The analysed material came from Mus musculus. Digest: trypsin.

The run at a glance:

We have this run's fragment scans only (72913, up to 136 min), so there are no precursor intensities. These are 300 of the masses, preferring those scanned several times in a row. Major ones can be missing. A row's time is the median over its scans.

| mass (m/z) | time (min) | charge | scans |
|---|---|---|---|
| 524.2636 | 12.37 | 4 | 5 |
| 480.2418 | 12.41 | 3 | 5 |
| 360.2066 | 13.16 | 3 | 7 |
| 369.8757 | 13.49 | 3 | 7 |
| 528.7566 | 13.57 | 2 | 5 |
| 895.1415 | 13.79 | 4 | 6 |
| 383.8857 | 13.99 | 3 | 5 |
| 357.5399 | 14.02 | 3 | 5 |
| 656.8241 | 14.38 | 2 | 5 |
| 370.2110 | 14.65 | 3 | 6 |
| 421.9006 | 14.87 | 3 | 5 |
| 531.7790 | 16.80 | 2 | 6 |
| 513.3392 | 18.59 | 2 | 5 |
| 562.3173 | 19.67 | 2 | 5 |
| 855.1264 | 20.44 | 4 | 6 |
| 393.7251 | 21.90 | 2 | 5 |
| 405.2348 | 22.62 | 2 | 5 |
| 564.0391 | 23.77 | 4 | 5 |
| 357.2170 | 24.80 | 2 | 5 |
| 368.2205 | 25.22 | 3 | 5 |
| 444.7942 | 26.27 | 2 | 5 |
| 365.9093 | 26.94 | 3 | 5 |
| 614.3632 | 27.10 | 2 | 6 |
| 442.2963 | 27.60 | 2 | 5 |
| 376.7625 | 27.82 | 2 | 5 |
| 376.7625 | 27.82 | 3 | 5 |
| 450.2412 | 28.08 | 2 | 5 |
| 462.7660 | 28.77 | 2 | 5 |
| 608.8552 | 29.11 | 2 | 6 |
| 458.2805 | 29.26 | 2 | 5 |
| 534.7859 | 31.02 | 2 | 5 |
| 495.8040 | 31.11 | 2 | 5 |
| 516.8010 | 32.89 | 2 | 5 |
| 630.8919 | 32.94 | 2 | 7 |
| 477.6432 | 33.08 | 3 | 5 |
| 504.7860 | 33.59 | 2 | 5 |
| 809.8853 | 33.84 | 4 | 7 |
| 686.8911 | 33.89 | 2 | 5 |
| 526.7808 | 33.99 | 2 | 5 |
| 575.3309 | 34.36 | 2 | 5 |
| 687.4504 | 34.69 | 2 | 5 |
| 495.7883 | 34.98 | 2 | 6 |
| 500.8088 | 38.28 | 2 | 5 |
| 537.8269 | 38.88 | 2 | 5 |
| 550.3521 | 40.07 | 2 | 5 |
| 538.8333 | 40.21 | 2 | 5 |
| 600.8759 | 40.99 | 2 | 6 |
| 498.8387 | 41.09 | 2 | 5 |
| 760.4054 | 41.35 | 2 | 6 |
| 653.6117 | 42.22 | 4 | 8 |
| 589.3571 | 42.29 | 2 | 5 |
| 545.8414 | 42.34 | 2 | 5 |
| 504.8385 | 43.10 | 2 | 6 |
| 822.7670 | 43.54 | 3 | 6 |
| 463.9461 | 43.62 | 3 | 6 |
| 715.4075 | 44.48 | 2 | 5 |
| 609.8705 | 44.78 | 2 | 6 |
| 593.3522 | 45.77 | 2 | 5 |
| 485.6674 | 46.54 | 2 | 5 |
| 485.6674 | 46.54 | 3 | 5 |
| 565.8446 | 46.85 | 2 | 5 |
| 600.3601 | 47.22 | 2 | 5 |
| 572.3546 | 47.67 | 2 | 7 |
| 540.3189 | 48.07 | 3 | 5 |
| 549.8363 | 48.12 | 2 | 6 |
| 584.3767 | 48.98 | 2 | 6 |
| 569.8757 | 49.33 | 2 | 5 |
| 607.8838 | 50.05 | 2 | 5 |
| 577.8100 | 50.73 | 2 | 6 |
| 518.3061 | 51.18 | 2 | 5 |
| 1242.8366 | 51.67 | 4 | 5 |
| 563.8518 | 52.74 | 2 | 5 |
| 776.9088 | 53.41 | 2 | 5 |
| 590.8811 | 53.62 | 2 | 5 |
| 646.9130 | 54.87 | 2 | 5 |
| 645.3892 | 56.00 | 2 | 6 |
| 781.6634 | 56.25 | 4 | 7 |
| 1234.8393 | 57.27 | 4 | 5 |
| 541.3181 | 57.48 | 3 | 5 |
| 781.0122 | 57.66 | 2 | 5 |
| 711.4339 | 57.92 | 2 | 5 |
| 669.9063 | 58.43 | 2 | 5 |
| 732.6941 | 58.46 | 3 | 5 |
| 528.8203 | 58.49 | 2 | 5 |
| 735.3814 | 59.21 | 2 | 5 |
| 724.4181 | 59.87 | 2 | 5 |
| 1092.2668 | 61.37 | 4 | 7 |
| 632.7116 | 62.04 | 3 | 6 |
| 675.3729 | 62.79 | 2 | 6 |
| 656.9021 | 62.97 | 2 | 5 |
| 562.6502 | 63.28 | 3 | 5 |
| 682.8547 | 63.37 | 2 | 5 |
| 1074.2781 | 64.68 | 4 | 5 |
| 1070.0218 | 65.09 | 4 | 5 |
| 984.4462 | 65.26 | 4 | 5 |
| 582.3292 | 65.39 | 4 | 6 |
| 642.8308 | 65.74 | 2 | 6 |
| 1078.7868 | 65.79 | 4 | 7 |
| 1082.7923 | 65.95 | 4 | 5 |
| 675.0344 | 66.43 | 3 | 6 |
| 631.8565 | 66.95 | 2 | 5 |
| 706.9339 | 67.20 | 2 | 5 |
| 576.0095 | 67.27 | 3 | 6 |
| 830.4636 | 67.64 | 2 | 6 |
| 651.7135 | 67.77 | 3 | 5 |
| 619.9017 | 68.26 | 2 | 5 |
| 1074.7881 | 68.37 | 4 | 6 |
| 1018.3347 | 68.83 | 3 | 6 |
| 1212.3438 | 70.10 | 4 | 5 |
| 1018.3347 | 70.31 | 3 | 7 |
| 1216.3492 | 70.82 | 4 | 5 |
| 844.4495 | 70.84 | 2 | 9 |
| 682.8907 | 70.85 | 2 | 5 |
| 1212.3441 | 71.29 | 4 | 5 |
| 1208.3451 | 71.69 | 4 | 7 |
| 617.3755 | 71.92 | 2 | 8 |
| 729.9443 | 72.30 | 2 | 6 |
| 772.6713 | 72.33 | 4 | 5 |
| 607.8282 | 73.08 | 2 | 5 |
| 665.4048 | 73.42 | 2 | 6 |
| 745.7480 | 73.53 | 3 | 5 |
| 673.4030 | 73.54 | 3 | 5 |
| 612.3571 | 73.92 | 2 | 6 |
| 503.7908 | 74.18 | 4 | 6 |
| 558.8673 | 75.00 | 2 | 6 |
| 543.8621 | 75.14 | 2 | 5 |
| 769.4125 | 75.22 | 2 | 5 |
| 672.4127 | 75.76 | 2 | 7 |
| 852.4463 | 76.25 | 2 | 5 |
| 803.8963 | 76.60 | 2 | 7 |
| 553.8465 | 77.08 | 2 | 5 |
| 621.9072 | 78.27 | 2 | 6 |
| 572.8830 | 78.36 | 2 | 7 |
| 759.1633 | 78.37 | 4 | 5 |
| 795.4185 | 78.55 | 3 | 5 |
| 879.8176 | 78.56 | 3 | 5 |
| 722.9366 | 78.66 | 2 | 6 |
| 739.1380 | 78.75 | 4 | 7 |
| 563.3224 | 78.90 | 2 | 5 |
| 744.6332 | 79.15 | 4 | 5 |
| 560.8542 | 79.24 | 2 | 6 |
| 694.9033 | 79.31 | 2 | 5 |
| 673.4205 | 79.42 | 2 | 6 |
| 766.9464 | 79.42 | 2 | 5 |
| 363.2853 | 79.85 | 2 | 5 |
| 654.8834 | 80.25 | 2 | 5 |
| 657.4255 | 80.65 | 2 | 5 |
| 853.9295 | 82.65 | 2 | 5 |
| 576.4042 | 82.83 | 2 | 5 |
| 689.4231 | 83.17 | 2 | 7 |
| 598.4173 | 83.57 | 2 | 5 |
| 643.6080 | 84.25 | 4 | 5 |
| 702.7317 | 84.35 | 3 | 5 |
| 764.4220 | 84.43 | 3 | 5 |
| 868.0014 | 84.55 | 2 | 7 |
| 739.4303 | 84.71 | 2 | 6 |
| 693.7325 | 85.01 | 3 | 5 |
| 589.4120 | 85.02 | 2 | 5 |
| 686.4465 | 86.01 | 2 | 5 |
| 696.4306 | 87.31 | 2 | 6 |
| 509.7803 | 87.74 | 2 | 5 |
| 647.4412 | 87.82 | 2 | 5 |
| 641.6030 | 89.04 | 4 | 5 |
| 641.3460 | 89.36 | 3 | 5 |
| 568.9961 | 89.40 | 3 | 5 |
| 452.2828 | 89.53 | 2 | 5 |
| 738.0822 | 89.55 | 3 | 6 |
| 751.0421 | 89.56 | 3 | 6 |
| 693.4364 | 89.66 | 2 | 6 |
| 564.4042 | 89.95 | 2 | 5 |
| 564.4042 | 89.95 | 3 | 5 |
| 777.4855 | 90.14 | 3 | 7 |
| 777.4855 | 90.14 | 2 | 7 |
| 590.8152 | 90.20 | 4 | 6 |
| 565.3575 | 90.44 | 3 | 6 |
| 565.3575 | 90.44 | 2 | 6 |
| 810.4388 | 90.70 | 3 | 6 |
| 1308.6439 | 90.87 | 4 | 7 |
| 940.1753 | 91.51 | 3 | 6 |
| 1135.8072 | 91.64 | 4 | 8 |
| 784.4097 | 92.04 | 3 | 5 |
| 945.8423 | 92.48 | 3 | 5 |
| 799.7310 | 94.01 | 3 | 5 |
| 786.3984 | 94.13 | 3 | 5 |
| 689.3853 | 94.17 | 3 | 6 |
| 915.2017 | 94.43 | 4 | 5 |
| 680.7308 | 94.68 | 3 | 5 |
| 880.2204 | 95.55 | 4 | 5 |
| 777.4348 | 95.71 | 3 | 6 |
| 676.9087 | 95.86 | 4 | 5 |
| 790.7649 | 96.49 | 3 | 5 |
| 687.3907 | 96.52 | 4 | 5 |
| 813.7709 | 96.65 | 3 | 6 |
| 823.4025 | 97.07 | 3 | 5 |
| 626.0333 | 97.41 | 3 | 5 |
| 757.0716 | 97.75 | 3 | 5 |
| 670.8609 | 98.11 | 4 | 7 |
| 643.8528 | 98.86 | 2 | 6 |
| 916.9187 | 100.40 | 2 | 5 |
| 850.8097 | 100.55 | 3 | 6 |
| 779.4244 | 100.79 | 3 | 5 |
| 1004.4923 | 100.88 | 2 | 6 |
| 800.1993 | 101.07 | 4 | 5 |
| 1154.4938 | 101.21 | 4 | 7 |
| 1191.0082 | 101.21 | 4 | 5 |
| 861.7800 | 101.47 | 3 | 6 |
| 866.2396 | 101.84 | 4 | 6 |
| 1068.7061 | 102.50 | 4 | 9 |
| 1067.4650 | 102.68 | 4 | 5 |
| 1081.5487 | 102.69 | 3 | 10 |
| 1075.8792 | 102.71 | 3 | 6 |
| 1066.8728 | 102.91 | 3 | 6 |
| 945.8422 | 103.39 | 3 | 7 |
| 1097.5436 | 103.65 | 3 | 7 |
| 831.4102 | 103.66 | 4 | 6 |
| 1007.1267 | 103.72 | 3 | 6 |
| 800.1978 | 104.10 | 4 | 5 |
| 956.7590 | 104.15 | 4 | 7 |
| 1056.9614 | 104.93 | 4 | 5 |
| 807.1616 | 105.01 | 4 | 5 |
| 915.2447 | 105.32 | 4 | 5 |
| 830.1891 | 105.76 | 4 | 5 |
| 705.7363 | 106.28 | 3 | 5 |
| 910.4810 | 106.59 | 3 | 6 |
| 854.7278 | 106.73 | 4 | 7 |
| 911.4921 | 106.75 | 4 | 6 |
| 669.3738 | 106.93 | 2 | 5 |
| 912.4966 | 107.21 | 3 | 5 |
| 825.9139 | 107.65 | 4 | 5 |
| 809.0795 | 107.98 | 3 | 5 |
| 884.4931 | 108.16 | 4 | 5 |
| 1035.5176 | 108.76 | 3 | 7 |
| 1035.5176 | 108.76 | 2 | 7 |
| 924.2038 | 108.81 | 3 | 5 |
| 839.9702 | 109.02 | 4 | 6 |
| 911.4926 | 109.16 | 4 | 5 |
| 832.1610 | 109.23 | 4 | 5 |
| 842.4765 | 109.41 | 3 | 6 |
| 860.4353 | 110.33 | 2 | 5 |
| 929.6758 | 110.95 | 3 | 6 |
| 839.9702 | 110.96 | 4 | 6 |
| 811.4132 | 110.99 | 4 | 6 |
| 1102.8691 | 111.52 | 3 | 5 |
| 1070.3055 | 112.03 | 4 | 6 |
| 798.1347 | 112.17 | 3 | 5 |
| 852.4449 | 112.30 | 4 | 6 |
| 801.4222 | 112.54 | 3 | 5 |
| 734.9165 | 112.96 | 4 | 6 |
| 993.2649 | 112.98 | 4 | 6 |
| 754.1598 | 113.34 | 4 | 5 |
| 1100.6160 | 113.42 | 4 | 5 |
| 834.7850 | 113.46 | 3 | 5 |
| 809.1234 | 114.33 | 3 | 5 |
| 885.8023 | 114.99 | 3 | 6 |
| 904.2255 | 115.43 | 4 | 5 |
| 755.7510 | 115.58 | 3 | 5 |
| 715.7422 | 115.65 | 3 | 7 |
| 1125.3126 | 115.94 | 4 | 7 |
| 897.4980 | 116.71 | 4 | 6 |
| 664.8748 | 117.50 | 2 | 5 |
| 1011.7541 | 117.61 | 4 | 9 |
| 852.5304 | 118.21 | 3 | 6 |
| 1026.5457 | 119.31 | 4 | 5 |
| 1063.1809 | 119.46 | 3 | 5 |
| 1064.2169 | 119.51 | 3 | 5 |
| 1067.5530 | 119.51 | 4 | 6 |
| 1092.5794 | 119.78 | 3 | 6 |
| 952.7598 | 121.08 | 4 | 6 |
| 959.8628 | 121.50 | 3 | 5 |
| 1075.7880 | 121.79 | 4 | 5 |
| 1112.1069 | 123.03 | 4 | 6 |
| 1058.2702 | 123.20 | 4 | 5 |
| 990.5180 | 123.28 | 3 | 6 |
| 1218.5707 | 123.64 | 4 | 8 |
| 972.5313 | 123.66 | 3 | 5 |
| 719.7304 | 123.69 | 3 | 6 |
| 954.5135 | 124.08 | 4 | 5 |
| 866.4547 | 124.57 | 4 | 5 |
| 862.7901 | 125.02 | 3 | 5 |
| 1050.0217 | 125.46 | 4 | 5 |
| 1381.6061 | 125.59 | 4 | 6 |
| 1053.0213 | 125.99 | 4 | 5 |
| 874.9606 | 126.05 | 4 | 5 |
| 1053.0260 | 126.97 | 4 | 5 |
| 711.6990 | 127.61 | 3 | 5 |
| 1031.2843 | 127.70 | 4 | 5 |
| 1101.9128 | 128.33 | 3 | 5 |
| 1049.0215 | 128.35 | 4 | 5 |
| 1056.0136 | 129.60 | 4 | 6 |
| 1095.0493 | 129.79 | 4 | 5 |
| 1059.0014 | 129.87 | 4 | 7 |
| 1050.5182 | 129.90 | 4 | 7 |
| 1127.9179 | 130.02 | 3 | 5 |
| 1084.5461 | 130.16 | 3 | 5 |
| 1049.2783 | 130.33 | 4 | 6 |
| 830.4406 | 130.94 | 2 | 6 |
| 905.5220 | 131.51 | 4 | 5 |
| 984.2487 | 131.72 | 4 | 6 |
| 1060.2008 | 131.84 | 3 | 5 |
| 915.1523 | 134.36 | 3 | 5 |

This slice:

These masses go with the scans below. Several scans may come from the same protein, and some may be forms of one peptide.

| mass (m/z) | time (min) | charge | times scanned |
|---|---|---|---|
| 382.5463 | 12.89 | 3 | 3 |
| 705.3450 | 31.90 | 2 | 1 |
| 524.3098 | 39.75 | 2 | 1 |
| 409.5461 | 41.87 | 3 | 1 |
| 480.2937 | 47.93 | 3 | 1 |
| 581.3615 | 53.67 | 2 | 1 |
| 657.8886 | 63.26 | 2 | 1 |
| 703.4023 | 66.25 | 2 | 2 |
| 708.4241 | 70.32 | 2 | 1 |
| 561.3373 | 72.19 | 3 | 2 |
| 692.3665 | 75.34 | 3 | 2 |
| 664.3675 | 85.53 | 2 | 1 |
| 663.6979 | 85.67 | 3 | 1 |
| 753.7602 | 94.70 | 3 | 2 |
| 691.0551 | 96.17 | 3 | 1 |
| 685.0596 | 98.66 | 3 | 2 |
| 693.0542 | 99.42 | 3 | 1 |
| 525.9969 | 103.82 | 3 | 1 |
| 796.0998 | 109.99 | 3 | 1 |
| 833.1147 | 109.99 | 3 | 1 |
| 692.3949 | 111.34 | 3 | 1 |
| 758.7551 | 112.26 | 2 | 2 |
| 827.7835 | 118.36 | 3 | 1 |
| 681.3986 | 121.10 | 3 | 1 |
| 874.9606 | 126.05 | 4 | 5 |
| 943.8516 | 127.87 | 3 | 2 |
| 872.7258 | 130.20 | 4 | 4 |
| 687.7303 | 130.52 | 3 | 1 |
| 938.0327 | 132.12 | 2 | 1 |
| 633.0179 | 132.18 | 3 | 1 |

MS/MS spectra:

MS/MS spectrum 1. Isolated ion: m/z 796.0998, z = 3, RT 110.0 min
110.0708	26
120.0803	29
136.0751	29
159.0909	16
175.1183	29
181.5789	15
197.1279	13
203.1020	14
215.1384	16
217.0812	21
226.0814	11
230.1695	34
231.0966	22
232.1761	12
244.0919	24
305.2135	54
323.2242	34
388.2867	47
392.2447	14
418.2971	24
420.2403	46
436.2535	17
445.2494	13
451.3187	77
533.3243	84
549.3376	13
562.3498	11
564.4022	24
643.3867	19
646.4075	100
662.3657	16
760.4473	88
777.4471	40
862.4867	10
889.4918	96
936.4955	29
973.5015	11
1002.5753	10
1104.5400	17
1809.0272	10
Peak identities: 420.2403 (b1 +(+304.21)-D), 533.3243 (b2 +L), 646.4075 (b3 +L), 760.4473 (b4 +N), 889.4918 (b5 +E), 1002.5753 (b6 +L), 1809.0272 (b11), 217.0812 (y2-18), 392.2447 (a1), 305.2135 (whole tag)
Likeliest peptide: (+304.21)-DLLNELGSTK(+304.21)EELTES
Estimated probability: 0.90
Protein: WD repeat-containing protein 11 (Wdr11, Q8K1X1)

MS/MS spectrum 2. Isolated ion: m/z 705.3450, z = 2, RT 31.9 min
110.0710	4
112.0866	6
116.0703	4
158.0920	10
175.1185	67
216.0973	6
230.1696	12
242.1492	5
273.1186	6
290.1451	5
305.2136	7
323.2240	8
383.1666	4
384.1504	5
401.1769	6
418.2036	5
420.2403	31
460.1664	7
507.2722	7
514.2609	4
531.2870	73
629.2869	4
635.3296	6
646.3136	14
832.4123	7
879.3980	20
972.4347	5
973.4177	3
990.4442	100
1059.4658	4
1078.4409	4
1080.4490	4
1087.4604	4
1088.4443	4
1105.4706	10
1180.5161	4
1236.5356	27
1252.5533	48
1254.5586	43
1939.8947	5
Peak identities: 175.1185 (y1 +R), 290.1451 (y2 +D), 418.2036 (y3 +Q), 531.2870 (y4 +L), 646.3136 (y5 +D), 990.4442 (y8 +SQE), 420.2403 (b1 +(+304.21)-N(+0.98)), 507.2722 (b2 +S), 635.3296 (b3 +Q), 879.3980 (b5 +ED), 158.0920 (y1-17), 273.1186 (y2-17), 401.1769 (y3-17), 514.2609 (y4-17), 629.2869 (y5-17), 972.4347 (y8-18), 973.4177 (y8-17), 216.0973 (SQ internal), 242.1492 (LQ internal), 460.1664 (SQED internal), 112.0866 (imm(R-17)), 305.2136 (whole tag)
Likeliest peptide: (+304.21)-N(+0.98)SQEDLQDR
Estimated probability: 0.99
Protein: Transcription elongation factor A protein-like 5 (Tceal5, Q8CCT4) (or a close relative)

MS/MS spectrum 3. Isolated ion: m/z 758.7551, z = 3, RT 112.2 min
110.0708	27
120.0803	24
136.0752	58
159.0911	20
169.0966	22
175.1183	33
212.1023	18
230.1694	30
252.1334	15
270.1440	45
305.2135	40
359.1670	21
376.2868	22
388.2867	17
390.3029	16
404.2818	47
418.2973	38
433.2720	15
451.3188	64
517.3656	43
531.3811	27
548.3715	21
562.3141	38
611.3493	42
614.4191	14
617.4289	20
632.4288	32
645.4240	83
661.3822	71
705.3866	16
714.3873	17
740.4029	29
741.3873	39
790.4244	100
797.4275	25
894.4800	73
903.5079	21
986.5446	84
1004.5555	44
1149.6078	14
Peak identities: 451.3188 (y1 +K(+304.21)), 611.3493 (y2 +C(+57.02)), 797.4275 (y3 +W), 894.4800 (y4 +P), 433.2720 (b1 +(+304.21)-Q), 562.3141 (b2 +E), 661.3822 (b3 +V), 790.4244 (b4 +E), 903.5079 (b5 +I), 1004.5555 (b6 +T), 986.5446 (b6-18), 1149.6078 (b7-18), 136.0752 (imm(Y)), 159.0911 (imm(W)), 305.2135 (whole tag)
Likeliest peptide: (+304.21)-QEVEITYLVPWC(+57.02)K(+304.21) with an M+1 precursor
Estimated probability: 0.99
Protein: Protein NipSnap homolog 3B (Nipsnap3b, Q9CQE1)

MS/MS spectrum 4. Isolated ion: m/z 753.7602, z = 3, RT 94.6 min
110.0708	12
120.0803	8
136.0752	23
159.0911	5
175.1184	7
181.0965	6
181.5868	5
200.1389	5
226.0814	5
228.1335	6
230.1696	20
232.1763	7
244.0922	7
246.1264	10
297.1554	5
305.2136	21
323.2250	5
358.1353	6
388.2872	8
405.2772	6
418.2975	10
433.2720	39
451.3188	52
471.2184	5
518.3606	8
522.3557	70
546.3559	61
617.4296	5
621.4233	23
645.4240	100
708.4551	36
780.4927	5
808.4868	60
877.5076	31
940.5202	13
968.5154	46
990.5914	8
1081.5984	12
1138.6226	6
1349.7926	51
Peak identities: 451.3188 (y1 +K(+304.21)), 522.3557 (y2 +A), 621.4233 (y3 +V), 708.4551 (y4 +S), 433.2720 (b1 +(+304.21)-Q), 546.3559 (b2 +I), 645.4240 (b3 +V), 808.4868 (b4 +Y), 968.5154 (b5 +C(+57.02)), 1081.5984 (b6 +I), 1138.6226 (b7 +G), 405.2772 (a1), 518.3606 (a2), 617.4296 (a3), 780.4927 (a4), 940.5202 (a5), 200.1389 (NL-28 internal), 226.0814 (EN-18 internal), 228.1335 (NL internal), 244.0922 (EN internal), 358.1353 (GGEN internal), 136.0752 (imm(Y)), 305.2136 (whole tag)
Likeliest peptide: (+304.21)-QIVYC(+57.02)IGGENLSVAK(+304.21)
Estimated probability: 0.99
Protein: 26S proteasome non-ATPase regulatory subunit 5 (Psmd5, Q8BJY1)

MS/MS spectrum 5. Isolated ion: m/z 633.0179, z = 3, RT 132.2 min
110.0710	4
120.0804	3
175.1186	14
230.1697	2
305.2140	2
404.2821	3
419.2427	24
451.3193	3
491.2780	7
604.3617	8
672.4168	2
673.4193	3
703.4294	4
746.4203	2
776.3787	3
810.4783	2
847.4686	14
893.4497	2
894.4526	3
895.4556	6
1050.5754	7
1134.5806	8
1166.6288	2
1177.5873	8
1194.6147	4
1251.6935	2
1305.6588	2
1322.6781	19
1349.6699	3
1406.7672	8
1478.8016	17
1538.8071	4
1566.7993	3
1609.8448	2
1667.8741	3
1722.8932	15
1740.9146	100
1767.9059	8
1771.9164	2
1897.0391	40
Peak identities: 175.1186 (y1 +R), 419.2427 (y3 +ML), 746.4203 (y6 +VLD), 847.4686 (y7 +T), 1194.6147 (y10 +PLD(+21.98)), 1406.7672 (y12 +LV), 491.2780 (b2 +(+304.21)-GE), 604.3617 (b3 +L), 703.4294 (b4 +V), 1050.5754 (b7 +PLD(+21.98)), 1478.8016 (b11), 1609.8448 (b12 +M), 1177.5873 (y10-17), 1897.0391 (parent), 305.2140 (whole tag)
Likeliest peptide: (+304.21)-GELVPLDTVLDMLR with a sodium ion in place of a proton (+21.982 Da); the site is not settled
Estimated probability: 0.90
Protein: Adenylate kinase isoenzyme 1 (Ak1, Q9R0Y5)

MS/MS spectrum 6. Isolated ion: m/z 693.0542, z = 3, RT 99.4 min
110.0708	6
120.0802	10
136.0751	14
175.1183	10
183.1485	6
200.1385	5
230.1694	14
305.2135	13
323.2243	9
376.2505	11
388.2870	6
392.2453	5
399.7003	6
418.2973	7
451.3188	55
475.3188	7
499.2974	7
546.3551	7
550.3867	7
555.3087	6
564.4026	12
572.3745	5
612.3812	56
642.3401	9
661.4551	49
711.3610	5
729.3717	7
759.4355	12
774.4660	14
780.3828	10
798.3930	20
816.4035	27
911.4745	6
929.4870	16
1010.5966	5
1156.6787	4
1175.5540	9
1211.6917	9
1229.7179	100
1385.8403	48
Peak identities: 451.3188 (y1 +K(+304.21)), 564.4026 (y2 +I), 661.4551 (y3 +P), 392.2453 (b1 +(+304.21)-S), 555.3087 (b2 +Y), 642.3401 (b3 +S), 729.3717 (b4 +S), 816.4035 (b5 +S), 929.4870 (b6 +L), 1175.5540 (b8 +MD), 711.3610 (b4-18), 798.3930 (b5-18), 911.4745 (b6-18), 136.0751 (imm(Y)), 305.2135 (whole tag)
Likeliest peptide: (+304.21)-SYSSSLMDQIPIK(+304.21)
Estimated probability: 0.99
Protein: Integrator complex subunit 2 (Ints2, Q80UK8)
Likely co-fragmented peptide: (+304.21)-AVAIDLPGLGR, 2+, precursor 693.43. Ions: 175.1183 (y1), 475.3188 (b2), 499.2974 (y5), 546.3551 (b3), 612.3812 (y6), 774.4660 (b5), 1010.5966 (y10)

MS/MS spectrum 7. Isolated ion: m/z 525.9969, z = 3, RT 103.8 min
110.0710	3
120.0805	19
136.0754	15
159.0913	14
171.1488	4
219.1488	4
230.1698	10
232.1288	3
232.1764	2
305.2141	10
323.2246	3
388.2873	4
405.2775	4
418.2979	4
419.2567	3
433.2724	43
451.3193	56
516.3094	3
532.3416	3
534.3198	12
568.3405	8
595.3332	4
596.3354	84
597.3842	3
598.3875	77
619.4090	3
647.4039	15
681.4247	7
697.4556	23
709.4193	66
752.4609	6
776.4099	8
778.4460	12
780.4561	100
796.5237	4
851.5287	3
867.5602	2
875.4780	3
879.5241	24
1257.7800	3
Peak identities: 451.3193 (y1 +K(+304.21)), 598.3875 (y2 +F), 697.4556 (y3 +V), 796.5237 (y4 +V), 867.5602 (y5 +A), 433.2724 (b1 +(+304.21)-Q), 596.3354 (b2 +Y), 709.4193 (b3 +L), 780.4561 (b4 +A), 879.5241 (b5 +V), 405.2775 (a1), 568.3405 (a2), 681.4247 (a3), 752.4609 (a4), 851.5287 (a5), 120.0805 (imm(F)), 136.0754 (imm(Y)), 305.2141 (whole tag)
Likeliest peptide: (+304.21)-QYLAVVFK(+304.21)
Estimated probability: 0.99
Protein: WD repeat-containing protein 11 (Wdr11, Q8K1X1)

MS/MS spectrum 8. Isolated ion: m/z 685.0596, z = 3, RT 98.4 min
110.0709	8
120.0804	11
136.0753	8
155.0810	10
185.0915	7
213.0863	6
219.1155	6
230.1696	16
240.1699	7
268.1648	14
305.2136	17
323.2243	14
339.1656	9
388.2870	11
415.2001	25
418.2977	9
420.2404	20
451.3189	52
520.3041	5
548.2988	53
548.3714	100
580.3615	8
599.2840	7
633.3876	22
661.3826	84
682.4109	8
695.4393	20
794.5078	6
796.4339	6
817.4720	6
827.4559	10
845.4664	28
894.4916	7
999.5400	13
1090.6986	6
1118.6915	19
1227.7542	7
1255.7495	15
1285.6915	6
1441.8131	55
Peak identities: 451.3189 (y1 +K(+304.21)), 548.3714 (y2 +P), 695.4393 (y3 +F), 794.5078 (y4 +V), 817.4720 (y12^2), 420.2404 (b1 +(+304.21)-D), 548.2988 (b2 +Q), 661.3826 (b3 +I), 845.4664 (b5 +PS), 999.5400 (b7 +PG), 827.4559 (b5-18), 520.3041 (a2), 633.3876 (a3), 155.0810 (PG internal), 185.0915 (PS internal), 268.1648 (PGL internal), 339.1656 (PSPG internal), 415.2001 (PGLM(+15.99) internal), 599.2840 (PSPGLM(+15.99) internal), 120.0804 (imm(F)), 305.2136 (whole tag)
Likeliest peptide: (+304.21)-DQIPSPGLM(+15.99)VFPK(+304.21)
Estimated probability: 0.90
Other contenders: (+304.21)-DQIPSP(+15.99)GLMVFPK(+304.21) [0.05]
Same sequence; the site is what is uncertain.
Protein: Sodium/potassium-transporting ATPase subunit beta-3 (Atp1b3, P97370)

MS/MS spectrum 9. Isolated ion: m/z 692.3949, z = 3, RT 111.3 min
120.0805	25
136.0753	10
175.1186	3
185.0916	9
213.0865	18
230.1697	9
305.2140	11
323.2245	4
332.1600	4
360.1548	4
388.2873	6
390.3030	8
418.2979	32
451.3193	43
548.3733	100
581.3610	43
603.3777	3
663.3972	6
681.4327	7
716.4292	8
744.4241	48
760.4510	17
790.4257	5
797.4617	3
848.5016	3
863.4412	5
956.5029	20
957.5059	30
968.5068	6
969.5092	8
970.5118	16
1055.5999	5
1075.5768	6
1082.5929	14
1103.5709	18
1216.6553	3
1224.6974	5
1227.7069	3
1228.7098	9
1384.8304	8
Peak identities: 451.3193 (y1 +K(+304.21)), 548.3733 (y2 +P), 663.3972 (y3 +D), 760.4510 (y4 +P), 418.2979 (b1 +(+304.21)-I), 581.3610 (b2 +Y), 744.4241 (b3 +Y), 956.5029 (b5 +PD), 1103.5709 (b6 +F), 1216.6553 (b7 +I), 390.3030 (a1), 716.4292 (a3), 1075.5768 (a6), 185.0916 (PD-28 internal), 213.0865 (PD internal), 360.1548 (PDF internal), 120.0805 (imm(F)), 136.0753 (imm(Y)), 305.2140 (whole tag)
Likeliest peptide: (+304.21)-IYYPDFIVPDPK(+304.21)
Estimated probability: 0.99
Protein: DNA ligase 3 (Lig3, P97386)

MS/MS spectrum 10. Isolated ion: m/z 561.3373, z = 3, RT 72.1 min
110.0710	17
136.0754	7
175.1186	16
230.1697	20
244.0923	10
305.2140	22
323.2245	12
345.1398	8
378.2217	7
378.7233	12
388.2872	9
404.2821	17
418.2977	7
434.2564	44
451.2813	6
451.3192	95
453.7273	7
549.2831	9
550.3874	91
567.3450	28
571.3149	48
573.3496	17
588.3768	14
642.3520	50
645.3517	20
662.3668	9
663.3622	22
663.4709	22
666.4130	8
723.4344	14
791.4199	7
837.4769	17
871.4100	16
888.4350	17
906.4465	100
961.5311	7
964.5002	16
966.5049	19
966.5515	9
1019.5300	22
Peak identities: 451.3192 (y1 +K(+304.21)), 550.3874 (y2 +V), 663.4709 (y3 +I), 434.2564 (b1 +(+304.21)-E), 663.3622 (b3 +QT), 791.4199 (b4 +Q), 906.4465 (b5 +D), 1019.5300 (b6 +L), 645.3517 (b3-18), 888.4350 (b5-18), 244.0923 (QD internal), 345.1398 (TQD internal), 305.2140 (whole tag)
Likeliest peptide: (+304.21)-EQTQDLIVK(+304.21)
Estimated probability: 0.99
Protein: Conserved oligomeric Golgi complex subunit 6 (Cog6, Q8R3I3)

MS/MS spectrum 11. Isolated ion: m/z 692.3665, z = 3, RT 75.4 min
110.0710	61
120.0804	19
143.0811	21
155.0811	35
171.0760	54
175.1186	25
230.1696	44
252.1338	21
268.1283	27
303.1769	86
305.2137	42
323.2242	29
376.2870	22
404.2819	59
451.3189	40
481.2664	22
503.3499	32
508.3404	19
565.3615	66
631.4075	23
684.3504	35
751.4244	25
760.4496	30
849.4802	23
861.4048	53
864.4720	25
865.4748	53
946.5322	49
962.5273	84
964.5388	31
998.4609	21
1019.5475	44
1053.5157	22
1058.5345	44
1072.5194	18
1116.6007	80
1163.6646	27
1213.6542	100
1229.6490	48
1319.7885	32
Peak identities: 175.1186 (y1 +R), 303.1769 (y2 +Q), 861.4048 (y7), 998.4609 (y8 +H), 404.2819 (b1 +(+304.21)-V), 503.3499 (b2 +V), 631.4075 (b3 +Q), 760.4496 (b4 +E), 964.5388 (b6 +FG), 946.5322 (b6-18), 376.2870 (a1), 110.0710 (imm(H)), 120.0804 (imm(F)), 305.2137 (whole tag)
Likeliest peptide: (+304.21)-VVQEFGLHSENLDQR
Estimated probability: 0.99
Protein: Terminal uridylyltransferase 7 (Tut7, Q5BLK4)

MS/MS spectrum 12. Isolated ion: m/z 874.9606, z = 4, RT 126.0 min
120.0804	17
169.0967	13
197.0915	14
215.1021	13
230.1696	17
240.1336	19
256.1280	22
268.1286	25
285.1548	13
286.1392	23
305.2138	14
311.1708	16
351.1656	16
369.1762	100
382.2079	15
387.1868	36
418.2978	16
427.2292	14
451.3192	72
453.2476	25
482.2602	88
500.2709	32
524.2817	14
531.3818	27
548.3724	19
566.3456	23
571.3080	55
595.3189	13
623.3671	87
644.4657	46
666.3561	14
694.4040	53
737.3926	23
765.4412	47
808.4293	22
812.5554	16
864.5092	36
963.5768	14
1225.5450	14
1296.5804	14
Peak identities: 451.3192 (y1 +K(+304.21)), 566.3456 (y2 +D), 694.4040 (y3 +Q), 765.4412 (y4 +A), 418.2978 (b1 +(+304.21)-L), 531.3818 (b2 +L), 644.4657 (b3 +L), 240.1336 (APA internal), 305.2138 (whole tag)
Likeliest peptide: (+304.21)-LLLPC(+57.02)LVRM(+15.99)ALC(+57.02)APADQSQ(+0.98)SWAQDK(+304.21)
Estimated probability: 0.45
Other contenders: (+304.21)-LLLPC(+57.02)LVRM(+15.99)ALC(+57.02)APADQ(+0.98)SQSWAQDK(+304.21) [0.40]; none of these [0.15]
Protein: Integrator complex subunit 2 (Ints2, Q80UK8)

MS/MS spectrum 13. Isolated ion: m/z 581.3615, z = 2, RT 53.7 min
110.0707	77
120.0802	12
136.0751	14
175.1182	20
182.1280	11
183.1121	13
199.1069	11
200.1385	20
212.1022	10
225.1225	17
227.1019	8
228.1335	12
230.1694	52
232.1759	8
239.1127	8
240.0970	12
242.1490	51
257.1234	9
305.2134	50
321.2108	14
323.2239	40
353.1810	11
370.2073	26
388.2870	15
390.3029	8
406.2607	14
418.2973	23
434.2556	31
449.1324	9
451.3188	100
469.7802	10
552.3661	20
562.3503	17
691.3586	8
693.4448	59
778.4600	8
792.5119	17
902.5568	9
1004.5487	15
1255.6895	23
Peak identities: 451.3188 (y1 +K(+304.21)), 693.4448 (y3 +LE), 792.5119 (y4 +V), 242.1490 (b2 +LQ), 370.2073 (b3 +Q), 562.3503 (y2-18), 902.5568 (y5-18), 225.1225 (b2-17), 353.1810 (b3-17), 305.2134 (whole tag)
Likeliest peptide: LQQVLEK(+304.21)
Estimated probability: 0.95
Protein: Saccharopine dehydrogenase-like oxidoreductase (Sccpdh, Q8R127)

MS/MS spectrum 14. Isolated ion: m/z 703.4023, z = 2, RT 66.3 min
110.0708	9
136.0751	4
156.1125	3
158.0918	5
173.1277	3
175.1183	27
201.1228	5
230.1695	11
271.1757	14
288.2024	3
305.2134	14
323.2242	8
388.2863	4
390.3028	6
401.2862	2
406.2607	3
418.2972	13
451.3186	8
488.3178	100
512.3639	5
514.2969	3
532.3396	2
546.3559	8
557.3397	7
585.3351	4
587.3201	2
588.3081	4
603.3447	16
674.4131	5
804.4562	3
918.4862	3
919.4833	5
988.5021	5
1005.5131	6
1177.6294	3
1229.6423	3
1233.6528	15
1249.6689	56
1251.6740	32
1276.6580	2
Peak identities: 175.1183 (y1 +R), 288.2024 (y2 +L), 401.2862 (y3 +I), 488.3178 (y4 +S), 988.5021 (y8), 418.2972 (b1 +(+304.21)-L), 546.3559 (b2 +Q), 918.4862 (b5 +EEN), 1005.5131 (b6 +S), 158.0918 (y1-17), 271.1757 (y2-17), 585.3351 (y5-17), 390.3028 (a1), 173.1277 (SI-28 internal), 201.1228 (SI internal), 305.2134 (whole tag)
Likeliest peptide: (+304.21)-LQEENSILR
Estimated probability: 0.99
Protein: Ninein (Nin, Q61043)

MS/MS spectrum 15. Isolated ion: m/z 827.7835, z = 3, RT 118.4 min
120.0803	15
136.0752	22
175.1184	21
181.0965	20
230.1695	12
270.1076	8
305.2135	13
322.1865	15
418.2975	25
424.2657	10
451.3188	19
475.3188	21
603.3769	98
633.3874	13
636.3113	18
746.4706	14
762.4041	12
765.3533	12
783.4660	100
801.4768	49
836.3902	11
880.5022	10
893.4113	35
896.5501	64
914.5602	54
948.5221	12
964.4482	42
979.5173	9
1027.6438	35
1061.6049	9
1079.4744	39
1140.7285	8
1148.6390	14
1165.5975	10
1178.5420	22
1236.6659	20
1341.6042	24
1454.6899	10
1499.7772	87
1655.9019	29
Peak identities: 175.1184 (y1 +R), 636.3113 (y5), 765.3533 (y6 +E), 836.3902 (y7 +A), 893.4113 (y8 +G), 964.4482 (y9 +A), 1079.4744 (y10 +D), 1178.5420 (y11 +V), 1341.6042 (y12 +Y), 1454.6899 (y13 +L), 418.2975 (b1 +(+304.21)-I), 475.3188 (b2 +G), 603.3769 (b3 +Q), 801.4768 (b5 +PT), 914.5602 (b6 +L), 1027.6438 (b7 +L), 1140.7285 (b8 +L), 783.4660 (b5-18), 896.5501 (b6-18), 136.0752 (imm(Y)), 305.2135 (whole tag)
Likeliest peptide: (+304.21)-IGQPTLLLYVDAGAETMTQR
Estimated probability: 0.99
Protein: Adenylate kinase isoenzyme 1 (Ak1, Q9R0Y5)

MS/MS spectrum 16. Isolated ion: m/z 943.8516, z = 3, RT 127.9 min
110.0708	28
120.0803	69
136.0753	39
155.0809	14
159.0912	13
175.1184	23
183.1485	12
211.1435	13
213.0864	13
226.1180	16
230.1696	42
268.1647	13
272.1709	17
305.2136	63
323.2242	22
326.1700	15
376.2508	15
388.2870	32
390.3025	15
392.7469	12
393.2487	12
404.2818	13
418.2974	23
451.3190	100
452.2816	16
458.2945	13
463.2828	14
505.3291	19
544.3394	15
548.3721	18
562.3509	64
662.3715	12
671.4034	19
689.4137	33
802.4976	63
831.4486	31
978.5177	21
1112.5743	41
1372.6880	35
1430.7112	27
Peak identities: 175.1184 (y1 +R), 272.1709 (y2 +P), 1112.5743 (y9), 1372.6880 (y11 +PY), 418.2974 (b1 +(+304.21)-L), 505.3291 (b2 +S), 689.4137 (b4 +PS), 802.4976 (b5 +L), 671.4034 (b4-18), 390.3025 (a1), 326.1700 (PVE internal), 136.0753 (imm(Y)), 305.2136 (whole tag)
Likeliest peptide: (+304.21)-LSPSLLATALEGPYPVEEIC(+57.02)LPR
Estimated probability: 0.90
Protein: Protein scribble homolog (Scrib, Q80U72)

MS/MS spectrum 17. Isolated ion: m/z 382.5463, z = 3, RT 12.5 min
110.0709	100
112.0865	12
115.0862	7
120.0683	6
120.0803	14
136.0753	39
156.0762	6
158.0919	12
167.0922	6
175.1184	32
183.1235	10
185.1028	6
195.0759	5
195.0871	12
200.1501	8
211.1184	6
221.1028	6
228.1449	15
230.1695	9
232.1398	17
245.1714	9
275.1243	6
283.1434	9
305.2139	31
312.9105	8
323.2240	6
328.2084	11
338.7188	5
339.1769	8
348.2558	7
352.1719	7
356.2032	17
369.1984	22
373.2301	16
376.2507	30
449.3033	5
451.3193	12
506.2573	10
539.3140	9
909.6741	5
Peak identities: 175.1184 (y1 +R), 232.1398 (y2 +G), 369.1984 (y3 +H), 185.1028 (y3^2), 506.2573 (y4 +H), 376.2507 (b1 +(+304.21)-A), 539.3140 (b2 +Y), 158.0919 (y1-17), 352.1719 (y3-17), 348.2558 (a1), 167.0922 (HG-28 internal), 195.0871 (HG internal), 275.1243 (HH internal), 110.0709 (imm(H)), 112.0865 (imm(R-17)), 136.0753 (imm(Y)), 305.2139 (whole tag)
Likeliest peptide: (+304.21)-AYTHHGR
Estimated probability: 0.90
Protein: 26S proteasome non-ATPase regulatory subunit 5 (Psmd5, Q8BJY1)

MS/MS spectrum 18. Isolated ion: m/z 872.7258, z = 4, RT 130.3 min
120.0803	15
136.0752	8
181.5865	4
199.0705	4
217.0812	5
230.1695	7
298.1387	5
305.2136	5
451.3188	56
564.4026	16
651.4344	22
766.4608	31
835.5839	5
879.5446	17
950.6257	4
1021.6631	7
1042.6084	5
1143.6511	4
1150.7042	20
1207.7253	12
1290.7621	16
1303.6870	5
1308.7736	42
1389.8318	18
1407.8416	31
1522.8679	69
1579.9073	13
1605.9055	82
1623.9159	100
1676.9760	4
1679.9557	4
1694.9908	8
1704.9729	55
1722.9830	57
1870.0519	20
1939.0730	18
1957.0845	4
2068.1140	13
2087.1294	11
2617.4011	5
Peak identities: 451.3188 (y1 +K(+304.21)), 564.4026 (y2 +L), 651.4344 (y3 +S), 766.4608 (y4 +D), 879.5446 (y5 +L), 1042.6084 (y6 +Y), 1143.6511 (y7 +T), 1303.6870 (y8 +C(+57.02)), 950.6257 (b3 +(+304.21)-K(+304.21)VN), 1021.6631 (b4 +A), 1150.7042 (b5 +E), 1207.7253 (b6 +G), 1308.7736 (b7 +T), 1407.8416 (b8 +V), 1522.8679 (b9 +D), 1623.9159 (b10 +T), 1722.9830 (b11 +V), 1870.0519 (b12 +F), 1957.0845 (b13 +S), 1290.7621 (b7-18), 1389.8318 (b8-18), 1605.9055 (b10-18), 1704.9729 (b11-18), 1939.0730 (b13-18), 2068.1140 (b14-18), 1694.9908 (a11), 199.0705 (DT-18 internal), 217.0812 (DT internal), 120.0803 (imm(F)), 136.0752 (imm(Y)), 305.2136 (whole tag)
Likeliest peptide: (+304.21)-K(+304.21)VNAEGTVDTVFSEVC(+57.02)TYLDSLK(+304.21)
Estimated probability: 0.99
Protein: Adenylate kinase isoenzyme 1 (Ak1, Q9R0Y5)

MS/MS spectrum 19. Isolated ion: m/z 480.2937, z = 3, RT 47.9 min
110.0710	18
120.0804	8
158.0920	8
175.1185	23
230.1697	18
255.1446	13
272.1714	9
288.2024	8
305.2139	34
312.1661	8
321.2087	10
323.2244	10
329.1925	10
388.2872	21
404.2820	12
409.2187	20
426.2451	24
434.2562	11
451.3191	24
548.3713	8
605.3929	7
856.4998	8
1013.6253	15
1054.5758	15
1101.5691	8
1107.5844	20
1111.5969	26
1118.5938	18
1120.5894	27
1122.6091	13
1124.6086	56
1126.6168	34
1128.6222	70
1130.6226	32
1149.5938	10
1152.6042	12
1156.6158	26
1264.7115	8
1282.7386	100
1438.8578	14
Peak identities: 175.1185 (y1 +R), 272.1714 (y2 +P), 329.1925 (y3 +G), 426.2451 (y4 +P), 434.2562 (b1 +(+304.21)-E), 1013.6253 (b3 +FK(+304.21)), 158.0920 (y1-17), 255.1446 (y2-17), 312.1661 (y3-17), 409.2187 (y4-17), 1438.8578 (parent), 120.0804 (imm(F)), 305.2139 (whole tag)
Likeliest peptide: (+304.21)-EFK(+304.21)PGPR
Estimated probability: 0.99
Protein: Terminal uridylyltransferase 7 (Tut7, Q5BLK4)

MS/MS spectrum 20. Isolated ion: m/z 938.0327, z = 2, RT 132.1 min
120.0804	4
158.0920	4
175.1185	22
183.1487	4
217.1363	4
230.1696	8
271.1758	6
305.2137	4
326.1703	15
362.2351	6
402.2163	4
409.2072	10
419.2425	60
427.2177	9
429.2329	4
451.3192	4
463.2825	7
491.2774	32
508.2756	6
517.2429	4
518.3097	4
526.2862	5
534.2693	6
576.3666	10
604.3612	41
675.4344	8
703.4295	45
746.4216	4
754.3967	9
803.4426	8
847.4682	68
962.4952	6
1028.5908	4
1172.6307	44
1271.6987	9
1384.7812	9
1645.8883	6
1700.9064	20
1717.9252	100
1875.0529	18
Relative to scan 5, the neutral mass is about 21.98 Da lighter. Shared peaks include scan 5's b2, b3, b4, y1, y3, y6 and y7. Shifted by that mass: scan 5's b7 to 1028.5908, y10 to 1172.6307, y12 to 1384.7812.
Peak identities: 175.1185 (y1 +R), 419.2425 (y3 +ML), 534.2693 (y4 +D), 746.4216 (y6 +VL), 847.4682 (y7 +T), 962.4952 (y8 +D), 1172.6307 (y10 +PL), 1271.6987 (y11 +V), 1384.7812 (y12 +L), 362.2351 (b1 +(+304.21)-G), 491.2774 (b2 +E), 604.3612 (b3 +L), 703.4295 (b4 +V), 1028.5908 (b7 +PLD), 158.0920 (y1-17), 271.1758 (y2-17), 402.2163 (y3-17), 517.2429 (y4-17), 463.2825 (a2), 576.3666 (a3), 675.4344 (a4), 1875.0529 (parent), 326.1703 (PLD internal), 427.2177 (PLDT internal), 429.2329 (LDTV internal), 526.2862 (PLDTV internal), 305.2137 (whole tag)
Likeliest peptide: (+304.21)-GELVPLDTVLDMLR
Estimated probability: 0.99
Protein: Adenylate kinase isoenzyme 1 (Ak1, Q9R0Y5)

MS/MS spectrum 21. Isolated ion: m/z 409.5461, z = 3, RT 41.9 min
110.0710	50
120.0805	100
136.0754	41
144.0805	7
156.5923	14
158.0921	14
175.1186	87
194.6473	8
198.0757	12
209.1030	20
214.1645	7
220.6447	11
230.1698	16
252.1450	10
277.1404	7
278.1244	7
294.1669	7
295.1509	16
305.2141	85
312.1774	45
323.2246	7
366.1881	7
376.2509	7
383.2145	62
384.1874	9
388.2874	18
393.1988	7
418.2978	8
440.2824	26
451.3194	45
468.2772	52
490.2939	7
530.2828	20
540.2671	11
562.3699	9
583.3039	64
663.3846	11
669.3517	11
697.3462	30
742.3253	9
Peak identities: 175.1186 (y1 +R), 312.1774 (y2 +H), 156.5923 (y2^2), 383.2145 (y3 +A), 530.2828 (y4 +F), 468.2772 (b1 +(+304.21)-Y), 583.3039 (b2 +D), 697.3462 (b3 +N), 158.0921 (y1-17), 294.1669 (y2-18), 295.1509 (y2-17), 366.1881 (y3-17), 742.3253 (y6-17), 440.2824 (a1), 669.3517 (a3), 209.1030 (AH internal), 110.0710 (imm(H)), 120.0805 (imm(F)), 136.0754 (imm(Y)), 305.2141 (whole tag)
Likeliest peptide: (+304.21)-YDNFAHR
Estimated probability: 0.99
Protein: Protein NipSnap homolog 3B (Nipsnap3b, Q9CQE1)

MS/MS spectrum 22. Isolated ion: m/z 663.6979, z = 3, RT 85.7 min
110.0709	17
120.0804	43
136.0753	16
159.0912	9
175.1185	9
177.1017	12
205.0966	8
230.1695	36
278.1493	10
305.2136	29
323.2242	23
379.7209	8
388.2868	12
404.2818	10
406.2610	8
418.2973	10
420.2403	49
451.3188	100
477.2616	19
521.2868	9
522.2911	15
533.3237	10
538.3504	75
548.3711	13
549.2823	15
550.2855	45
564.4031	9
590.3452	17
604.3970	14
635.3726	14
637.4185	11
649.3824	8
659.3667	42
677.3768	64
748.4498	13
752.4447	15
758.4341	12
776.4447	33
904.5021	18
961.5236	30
Peak identities: 451.3188 (y1 +K(+304.21)), 538.3504 (y2 +S), 637.4185 (y3 +V), 752.4447 (y4 +D), 420.2403 (b1 +(+304.21)-D), 533.3237 (b2 +L), 590.3452 (b3 +G), 677.3768 (b4 +S), 776.4447 (b5 +V), 904.5021 (b6 +Q), 961.5236 (b7 +G), 659.3667 (b4-18), 758.4341 (b5-18), 649.3824 (a4), 748.4498 (a5), 177.1017 (GF-28 internal), 205.0966 (GF internal), 120.0804 (imm(F)), 305.2136 (whole tag)
Likeliest peptide: (+304.21)-DLGSVQGFEDVSK(+304.21)
Estimated probability: 0.99
Protein: Zinc finger CCCH domain-containing protein 13 (Zc3h13, E9Q784)

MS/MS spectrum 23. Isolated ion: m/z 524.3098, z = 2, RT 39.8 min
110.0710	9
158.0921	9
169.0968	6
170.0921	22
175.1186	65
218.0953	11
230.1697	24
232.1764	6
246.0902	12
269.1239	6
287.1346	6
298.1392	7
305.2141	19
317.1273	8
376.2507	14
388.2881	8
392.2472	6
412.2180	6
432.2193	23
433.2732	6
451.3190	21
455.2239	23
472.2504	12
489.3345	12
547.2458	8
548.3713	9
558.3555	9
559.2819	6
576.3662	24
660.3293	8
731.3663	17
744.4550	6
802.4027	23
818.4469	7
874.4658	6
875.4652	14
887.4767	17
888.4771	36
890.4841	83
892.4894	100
Peak identities: 175.1186 (y1 +R), 472.2504 (y4 +PAE), 559.2819 (y5 +S), 376.2507 (b1 +(+304.21)-A), 489.3345 (b2 +L), 576.3662 (b3 +S), 744.4550 (b5 +PA), 158.0921 (y1-17), 287.1346 (y2-17), 455.2239 (y4-17), 558.3555 (b3-18), 548.3713 (a3), 298.1392 (PAE internal), 305.2141 (whole tag)
Likeliest peptide: (+304.21)-ALSPAER
Estimated probability: 0.98
Protein: Protein scribble homolog (Scrib, Q80U72)

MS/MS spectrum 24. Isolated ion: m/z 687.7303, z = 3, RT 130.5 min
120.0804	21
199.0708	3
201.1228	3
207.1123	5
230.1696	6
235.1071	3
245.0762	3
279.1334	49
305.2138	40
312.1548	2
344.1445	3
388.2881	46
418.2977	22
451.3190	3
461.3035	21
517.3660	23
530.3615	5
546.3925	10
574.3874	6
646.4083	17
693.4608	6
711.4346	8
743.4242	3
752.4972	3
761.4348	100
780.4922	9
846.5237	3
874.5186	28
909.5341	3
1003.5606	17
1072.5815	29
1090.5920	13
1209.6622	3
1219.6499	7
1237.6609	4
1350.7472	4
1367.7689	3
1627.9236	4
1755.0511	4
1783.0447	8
Peak identities: 279.1334 (y2 +PY), 711.4346 (y3 +K(+304.21)), 418.2977 (b1 +(+304.21)-L), 517.3660 (b2 +V), 646.4083 (b3 +E), 761.4348 (b4 +D), 874.5186 (b5 +L), 1003.5606 (b6 +E), 1090.5920 (b7 +S), 1237.6609 (b8 +F), 1350.7472 (b9 +L), 1783.0447 (b10 +K(+304.21)), 743.4242 (b4-18), 1072.5815 (b7-18), 1219.6499 (b8-18), 846.5237 (a5), 1209.6622 (a8), 1755.0511 (a10), 207.1123 (SF-28 internal), 235.1071 (SF internal), 245.0762 (ED internal), 344.1445 (VED internal), 530.3615 (K(+304.21)P internal), 546.3925 (LK(+304.21) internal), 693.4608 (FLK(+304.21) internal), 780.4922 (SFLK(+304.21) internal), 120.0804 (imm(F)), 305.2138 (whole tag)
Likeliest peptide: (+304.21)-LVEDLESFLK(+304.21)PY
Estimated probability: 0.99
Protein: Sodium/potassium-transporting ATPase subunit beta-3 (Atp1b3, P97370)

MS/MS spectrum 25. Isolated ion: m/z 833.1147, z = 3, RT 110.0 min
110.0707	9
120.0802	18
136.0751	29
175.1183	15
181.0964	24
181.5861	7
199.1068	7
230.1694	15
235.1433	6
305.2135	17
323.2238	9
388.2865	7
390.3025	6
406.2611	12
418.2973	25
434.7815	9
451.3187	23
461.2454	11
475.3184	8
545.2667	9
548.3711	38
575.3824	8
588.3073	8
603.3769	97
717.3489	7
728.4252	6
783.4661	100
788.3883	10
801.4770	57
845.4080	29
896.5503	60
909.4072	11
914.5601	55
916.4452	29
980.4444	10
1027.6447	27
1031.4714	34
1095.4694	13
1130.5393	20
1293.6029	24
Compared with scan 15, this peptide measures about 15.99 Da heavier. Shared peaks include that scan's b1, b2, b3, b5, b6, b7 and y1. Moved by the same mass: scan 15's y8 to 909.4072, y9 to 980.4444, y10 to 1095.4694.
Peak identities: 175.1183 (y1 +R), 909.4072 (y8), 980.4444 (y9 +A), 1095.4694 (y10 +D), 418.2973 (b1 +(+304.21)-I), 475.3184 (b2 +G), 603.3769 (b3 +Q), 801.4770 (b5 +PT), 914.5601 (b6 +L), 1027.6447 (b7 +L), 588.3073 (y5-64), 717.3489 (y6-64), 788.3883 (y7-64), 845.4080 (y8-64), 916.4452 (y9-64), 1031.4714 (y10-64), 1130.5393 (y11-64), 1293.6029 (y12-64), 783.4661 (b5-18), 896.5503 (b6-18), 390.3025 (a1), 575.3824 (a3), 181.0964 (PT-18 internal), 199.1068 (PT internal), 136.0751 (imm(Y)), 305.2135 (whole tag)
Likeliest peptide: (+304.21)-IGQPTLLLYVDAGAETM(+15.99)TQR
Estimated probability: 0.99
Protein: Adenylate kinase isoenzyme 1 (Ak1, Q9R0Y5)

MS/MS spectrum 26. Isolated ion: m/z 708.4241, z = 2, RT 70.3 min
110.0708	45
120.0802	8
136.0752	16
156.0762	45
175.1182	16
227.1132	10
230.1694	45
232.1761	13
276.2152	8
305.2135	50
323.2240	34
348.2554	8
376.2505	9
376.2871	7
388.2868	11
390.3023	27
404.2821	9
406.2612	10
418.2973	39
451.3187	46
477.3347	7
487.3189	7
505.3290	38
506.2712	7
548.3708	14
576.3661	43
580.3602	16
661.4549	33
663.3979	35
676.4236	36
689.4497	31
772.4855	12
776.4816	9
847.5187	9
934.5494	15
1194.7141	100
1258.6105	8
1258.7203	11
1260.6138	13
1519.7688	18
Peak identities: 451.3187 (y1 +K(+304.21)), 580.3602 (y2 +E), 418.2973 (b1 +(+304.21)-L), 505.3290 (b2 +S), 576.3661 (b3 +A), 689.4497 (b4 +I), 663.3979 (y3-64), 776.4816 (y4-64), 847.5187 (y5-64), 934.5494 (y6-64), 487.3189 (b2-18), 772.4855 (b5-64), 390.3023 (a1), 477.3347 (a2), 548.3708 (a3), 661.4549 (a4), 676.4236 (parent-64^2), 305.2135 (whole tag)
Likeliest peptide: (+304.21)-LSAIM(+15.99)EK(+304.21)
Estimated probability: 0.99
Protein: Adenylate kinase isoenzyme 1 (Ak1, Q9R0Y5)

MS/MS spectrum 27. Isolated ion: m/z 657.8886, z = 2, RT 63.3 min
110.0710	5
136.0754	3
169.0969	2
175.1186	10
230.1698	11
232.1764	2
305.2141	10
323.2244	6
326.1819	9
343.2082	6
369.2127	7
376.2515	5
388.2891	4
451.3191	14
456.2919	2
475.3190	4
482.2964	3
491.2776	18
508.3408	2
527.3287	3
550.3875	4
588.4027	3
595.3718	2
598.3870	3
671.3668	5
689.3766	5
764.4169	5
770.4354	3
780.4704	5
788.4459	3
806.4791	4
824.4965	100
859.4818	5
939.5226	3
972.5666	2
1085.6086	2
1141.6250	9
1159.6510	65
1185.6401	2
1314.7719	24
Peak identities: 175.1186 (y1 +R), 456.2919 (y4 +PAL), 527.3287 (y5 +A), 824.4965 (y8 +LSP), 939.5226 (y9 +D), 376.2515 (b1 +(+304.21)-A), 491.2776 (b2 +D), 788.4459 (b5 +LSP), 859.4818 (b6 +A), 806.4791 (y8-18), 770.4354 (b5-18), 1314.7719 (parent), 169.0969 (PA internal), 369.2127 (LSPA internal), 305.2141 (whole tag)
Likeliest peptide: (+304.21)-ADLSPAPALR
Estimated probability: 0.98
Protein: LysM and putative peptidoglycan-binding domain-containing protein 2 (Lysmd2, Q9D7V2)

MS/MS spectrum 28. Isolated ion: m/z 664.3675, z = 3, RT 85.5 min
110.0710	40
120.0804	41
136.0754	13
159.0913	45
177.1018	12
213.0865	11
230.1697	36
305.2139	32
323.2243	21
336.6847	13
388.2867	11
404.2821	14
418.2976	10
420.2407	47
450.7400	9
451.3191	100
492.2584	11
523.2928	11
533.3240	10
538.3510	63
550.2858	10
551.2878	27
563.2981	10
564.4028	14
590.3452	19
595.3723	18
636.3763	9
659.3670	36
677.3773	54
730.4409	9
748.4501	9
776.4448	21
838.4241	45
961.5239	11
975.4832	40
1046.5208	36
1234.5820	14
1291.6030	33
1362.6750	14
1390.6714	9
Peak identities: 451.3191 (y1 +K(+304.21)), 538.3510 (y2 +S), 420.2407 (b1 +(+304.21)-D), 533.3240 (b2 +L), 590.3452 (b3 +G), 677.3773 (b4 +S), 776.4448 (b5 +V), 961.5239 (b7 +QG), 659.3670 (b4-18), 748.4501 (a5), 120.0804 (imm(F)), 305.2139 (whole tag)
Likeliest peptide: (+304.21)-DLGSVQGFEDVSK(+304.21) with an M+2 precursor
Estimated probability: 0.99
Protein: Zinc finger CCCH domain-containing protein 13 (Zc3h13, E9Q784)

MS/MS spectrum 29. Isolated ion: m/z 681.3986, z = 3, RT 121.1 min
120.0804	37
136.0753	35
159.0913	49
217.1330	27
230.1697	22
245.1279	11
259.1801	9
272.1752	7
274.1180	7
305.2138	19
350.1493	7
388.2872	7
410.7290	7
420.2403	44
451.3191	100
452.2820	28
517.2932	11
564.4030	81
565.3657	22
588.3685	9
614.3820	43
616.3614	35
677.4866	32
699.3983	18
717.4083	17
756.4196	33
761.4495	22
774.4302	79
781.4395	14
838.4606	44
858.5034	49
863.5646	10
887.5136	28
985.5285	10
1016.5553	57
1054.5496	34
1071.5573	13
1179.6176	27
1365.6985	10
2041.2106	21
Peak identities: 451.3191 (y1 +K(+304.21)), 564.4030 (y2 +I), 677.4866 (y3 +I), 863.5646 (y4 +W), 420.2403 (b1 +(+304.21)-D), 517.2932 (b2 +P), 616.3614 (b3 +V), 717.4083 (b4 +T), 774.4302 (b5 +G), 887.5136 (b6 +I), 1016.5553 (b7 +E), 1179.6176 (b8 +Y), 1365.6985 (b9 +W), 699.3983 (b4-18), 756.4196 (b5-18), 588.3685 (a3), 350.1493 (YW internal), 136.0753 (imm(Y)), 159.0913 (imm(W)), 305.2138 (whole tag)
Likeliest peptide: (+304.21)-DPVTGIEYWIIK(+304.21)
Estimated probability: 0.99
Protein: Dipeptidyl peptidase 1 (Ctsc, P97821)

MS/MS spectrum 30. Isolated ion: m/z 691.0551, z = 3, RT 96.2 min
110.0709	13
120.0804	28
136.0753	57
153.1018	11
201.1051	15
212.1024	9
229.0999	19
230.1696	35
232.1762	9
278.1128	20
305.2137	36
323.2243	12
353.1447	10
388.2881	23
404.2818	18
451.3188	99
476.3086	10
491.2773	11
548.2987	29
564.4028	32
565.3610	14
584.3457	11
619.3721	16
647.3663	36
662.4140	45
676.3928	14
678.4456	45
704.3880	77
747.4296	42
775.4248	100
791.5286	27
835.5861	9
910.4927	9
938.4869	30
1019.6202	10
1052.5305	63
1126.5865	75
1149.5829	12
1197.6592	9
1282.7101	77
Peak identities: 451.3188 (y1 +K(+304.21)), 564.4028 (y2 +L), 678.4456 (y3 +N), 791.5286 (y4 +L), 1019.6202 (y6 +PM), 491.2773 (b2 +(+304.21)-GE), 548.2987 (b3 +G), 647.3663 (b4 +V), 704.3880 (b5 +G), 775.4248 (b6 +A), 938.4869 (b7 +Y), 1052.5305 (b8 +N), 1149.5829 (b9 +P), 619.3721 (a4), 676.3928 (a5), 747.4296 (a6), 910.4927 (a7), 201.1051 (PM-28 internal), 212.1024 (NP internal), 229.0999 (PM internal), 278.1128 (YN internal), 136.0753 (imm(Y)), 305.2137 (whole tag)
Likeliest peptide: (+304.21)-GEGVGAYNPMLNLK(+304.21)
Estimated probability: 0.99
Protein: Dermatan-sulfate epimerase (Dse, Q8BLI4)

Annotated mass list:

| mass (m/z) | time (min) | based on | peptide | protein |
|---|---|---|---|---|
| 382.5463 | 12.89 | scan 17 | (+304.21)-AYTHHGR | Psmd5 |
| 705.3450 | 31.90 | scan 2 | (+304.21)-N(+0.98)SQEDLQDR | Tceal5 (or a close relative) |
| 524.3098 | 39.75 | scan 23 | (+304.21)-ALSPAER | Scrib |
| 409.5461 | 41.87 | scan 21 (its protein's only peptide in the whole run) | (+304.21)-YDNFAHR | Nipsnap3b (rests on one peptide) |
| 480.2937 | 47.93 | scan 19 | (+304.21)-EFK(+304.21)PGPR | Tut7 |
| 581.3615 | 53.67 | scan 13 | LQQVLEK(+304.21) | Sccpdh |
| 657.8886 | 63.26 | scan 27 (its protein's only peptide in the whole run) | (+304.21)-ADLSPAPALR | Lysmd2 (rests on one peptide) |
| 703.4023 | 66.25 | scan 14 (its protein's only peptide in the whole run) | (+304.21)-LQEENSILR | Nin (rests on one peptide) |
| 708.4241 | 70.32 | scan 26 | (+304.21)-LSAIM(+15.99)EK(+304.21) | Ak1 |
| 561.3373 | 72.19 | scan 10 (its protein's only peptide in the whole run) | (+304.21)-EQTQDLIVK(+304.21) | Cog6 (rests on one peptide) |
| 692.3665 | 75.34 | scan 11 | (+304.21)-VVQEFGLHSENLDQR | Tut7 |
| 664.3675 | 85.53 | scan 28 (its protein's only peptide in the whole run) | (+304.21)-DLGSVQGFEDVSK(+304.21) with an M+2 precursor | Zc3h13 (rests on one peptide) |
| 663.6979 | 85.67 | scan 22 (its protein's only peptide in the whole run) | (+304.21)-DLGSVQGFEDVSK(+304.21) | Zc3h13 (rests on one peptide) |
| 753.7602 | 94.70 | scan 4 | (+304.21)-QIVYC(+57.02)IGGENLSVAK(+304.21) | Psmd5 |
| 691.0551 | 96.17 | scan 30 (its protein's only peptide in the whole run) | (+304.21)-GEGVGAYNPMLNLK(+304.21) | Dse (rests on one peptide) |
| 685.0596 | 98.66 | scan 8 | (+304.21)-DQIPSPGLM(+15.99)VFPK(+304.21) (site uncertain) | Atp1b3 |
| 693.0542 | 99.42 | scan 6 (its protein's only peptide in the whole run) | (+304.21)-SYSSSLMDQIPIK(+304.21) | Ints2 (rests on one peptide) |
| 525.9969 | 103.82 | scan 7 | (+304.21)-QYLAVVFK(+304.21) | Wdr11 |
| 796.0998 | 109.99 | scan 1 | (+304.21)-DLLNELGSTK(+304.21)EELTES | Wdr11 |
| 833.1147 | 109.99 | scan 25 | (+304.21)-IGQPTLLLYVDAGAETM(+15.99)TQR | Ak1 |
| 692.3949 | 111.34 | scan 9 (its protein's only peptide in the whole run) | (+304.21)-IYYPDFIVPDPK(+304.21) | Lig3 (rests on one peptide) |
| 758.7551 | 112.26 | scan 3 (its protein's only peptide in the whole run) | (+304.21)-QEVEITYLVPWC(+57.02)K(+304.21) with an M+1 precursor | Nipsnap3b (rests on one peptide) |
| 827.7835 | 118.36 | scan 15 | (+304.21)-IGQPTLLLYVDAGAETMTQR | Ak1 |
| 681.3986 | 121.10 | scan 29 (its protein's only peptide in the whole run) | (+304.21)-DPVTGIEYWIIK(+304.21) | Ctsc (rests on one peptide) |
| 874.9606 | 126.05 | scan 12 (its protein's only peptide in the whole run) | (+304.21)-LLLPC(+57.02)LVRM(+15.99)ALC(+57.02)APADQSQ(+0.98)SWAQDK(+304.21) (uncertain) | Ints2 (rests on one peptide) |
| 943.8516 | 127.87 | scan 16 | (+304.21)-LSPSLLATALEGPYPVEEIC(+57.02)LPR | Scrib |
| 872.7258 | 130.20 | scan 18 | (+304.21)-K(+304.21)VNAEGTVDTVFSEVC(+57.02)TYLDSLK(+304.21) | Ak1 |
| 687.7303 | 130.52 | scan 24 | (+304.21)-LVEDLESFLK(+304.21)PY | Atp1b3 |
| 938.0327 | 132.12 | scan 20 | (+304.21)-GELVPLDTVLDMLR | Ak1 |
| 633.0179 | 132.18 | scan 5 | (+304.21)-GELVPLDTVLDMLR + a sodium ion in place of a proton (+21.982 Da) (site open) | Ak1 |

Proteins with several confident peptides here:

- Scans 1 and 7: 2 peptides of WD repeat-containing protein 11 (Wdr11, Q8K1X1). These scans cover residues 580-587 and 1208-1223 of its 1223 residues.
- Scans 3 and 21: 2 peptides of Protein NipSnap homolog 3B (Nipsnap3b, Q9CQE1). These scans cover residues 90-96 and 124-136 of its 247 residues.
- Scans 4 and 17: 2 peptides of 26S proteasome non-ATPase regulatory subunit 5 (Psmd5, Q8BJY1). These scans cover residues 129-143 and 235-241 of its 504 residues.
- Scans 5, 15, 18, 20, 25 and 26: 4 peptides of Adenylate kinase isoenzyme 1 (Ak1, Q9R0Y5). These scans cover residues 57-77, 109-128 and 172-194 of its 194 residues.
- Scans 6 and 12: 2 peptides of Integrator complex subunit 2 (Ints2, Q80UK8). These scans cover residues 37-61 and 671-683 of its 1198 residues.
- Scans 8 and 24: 2 peptides of Sodium/potassium-transporting ATPase subunit beta-3 (Atp1b3, P97370). These scans cover residues 74-86 and 106-117 of its 278 residues.
- Scans 11 and 19: 2 peptides of Terminal uridylyltransferase 7 (Tut7, Q5BLK4). These scans cover residues 115-121 and 302-316 of its 1491 residues.
- Scans 16 and 23: 2 peptides of Protein scribble homolog (Scrib, Q80U72). These scans cover residues 973-995 and 1494-1500 of its 1665 residues.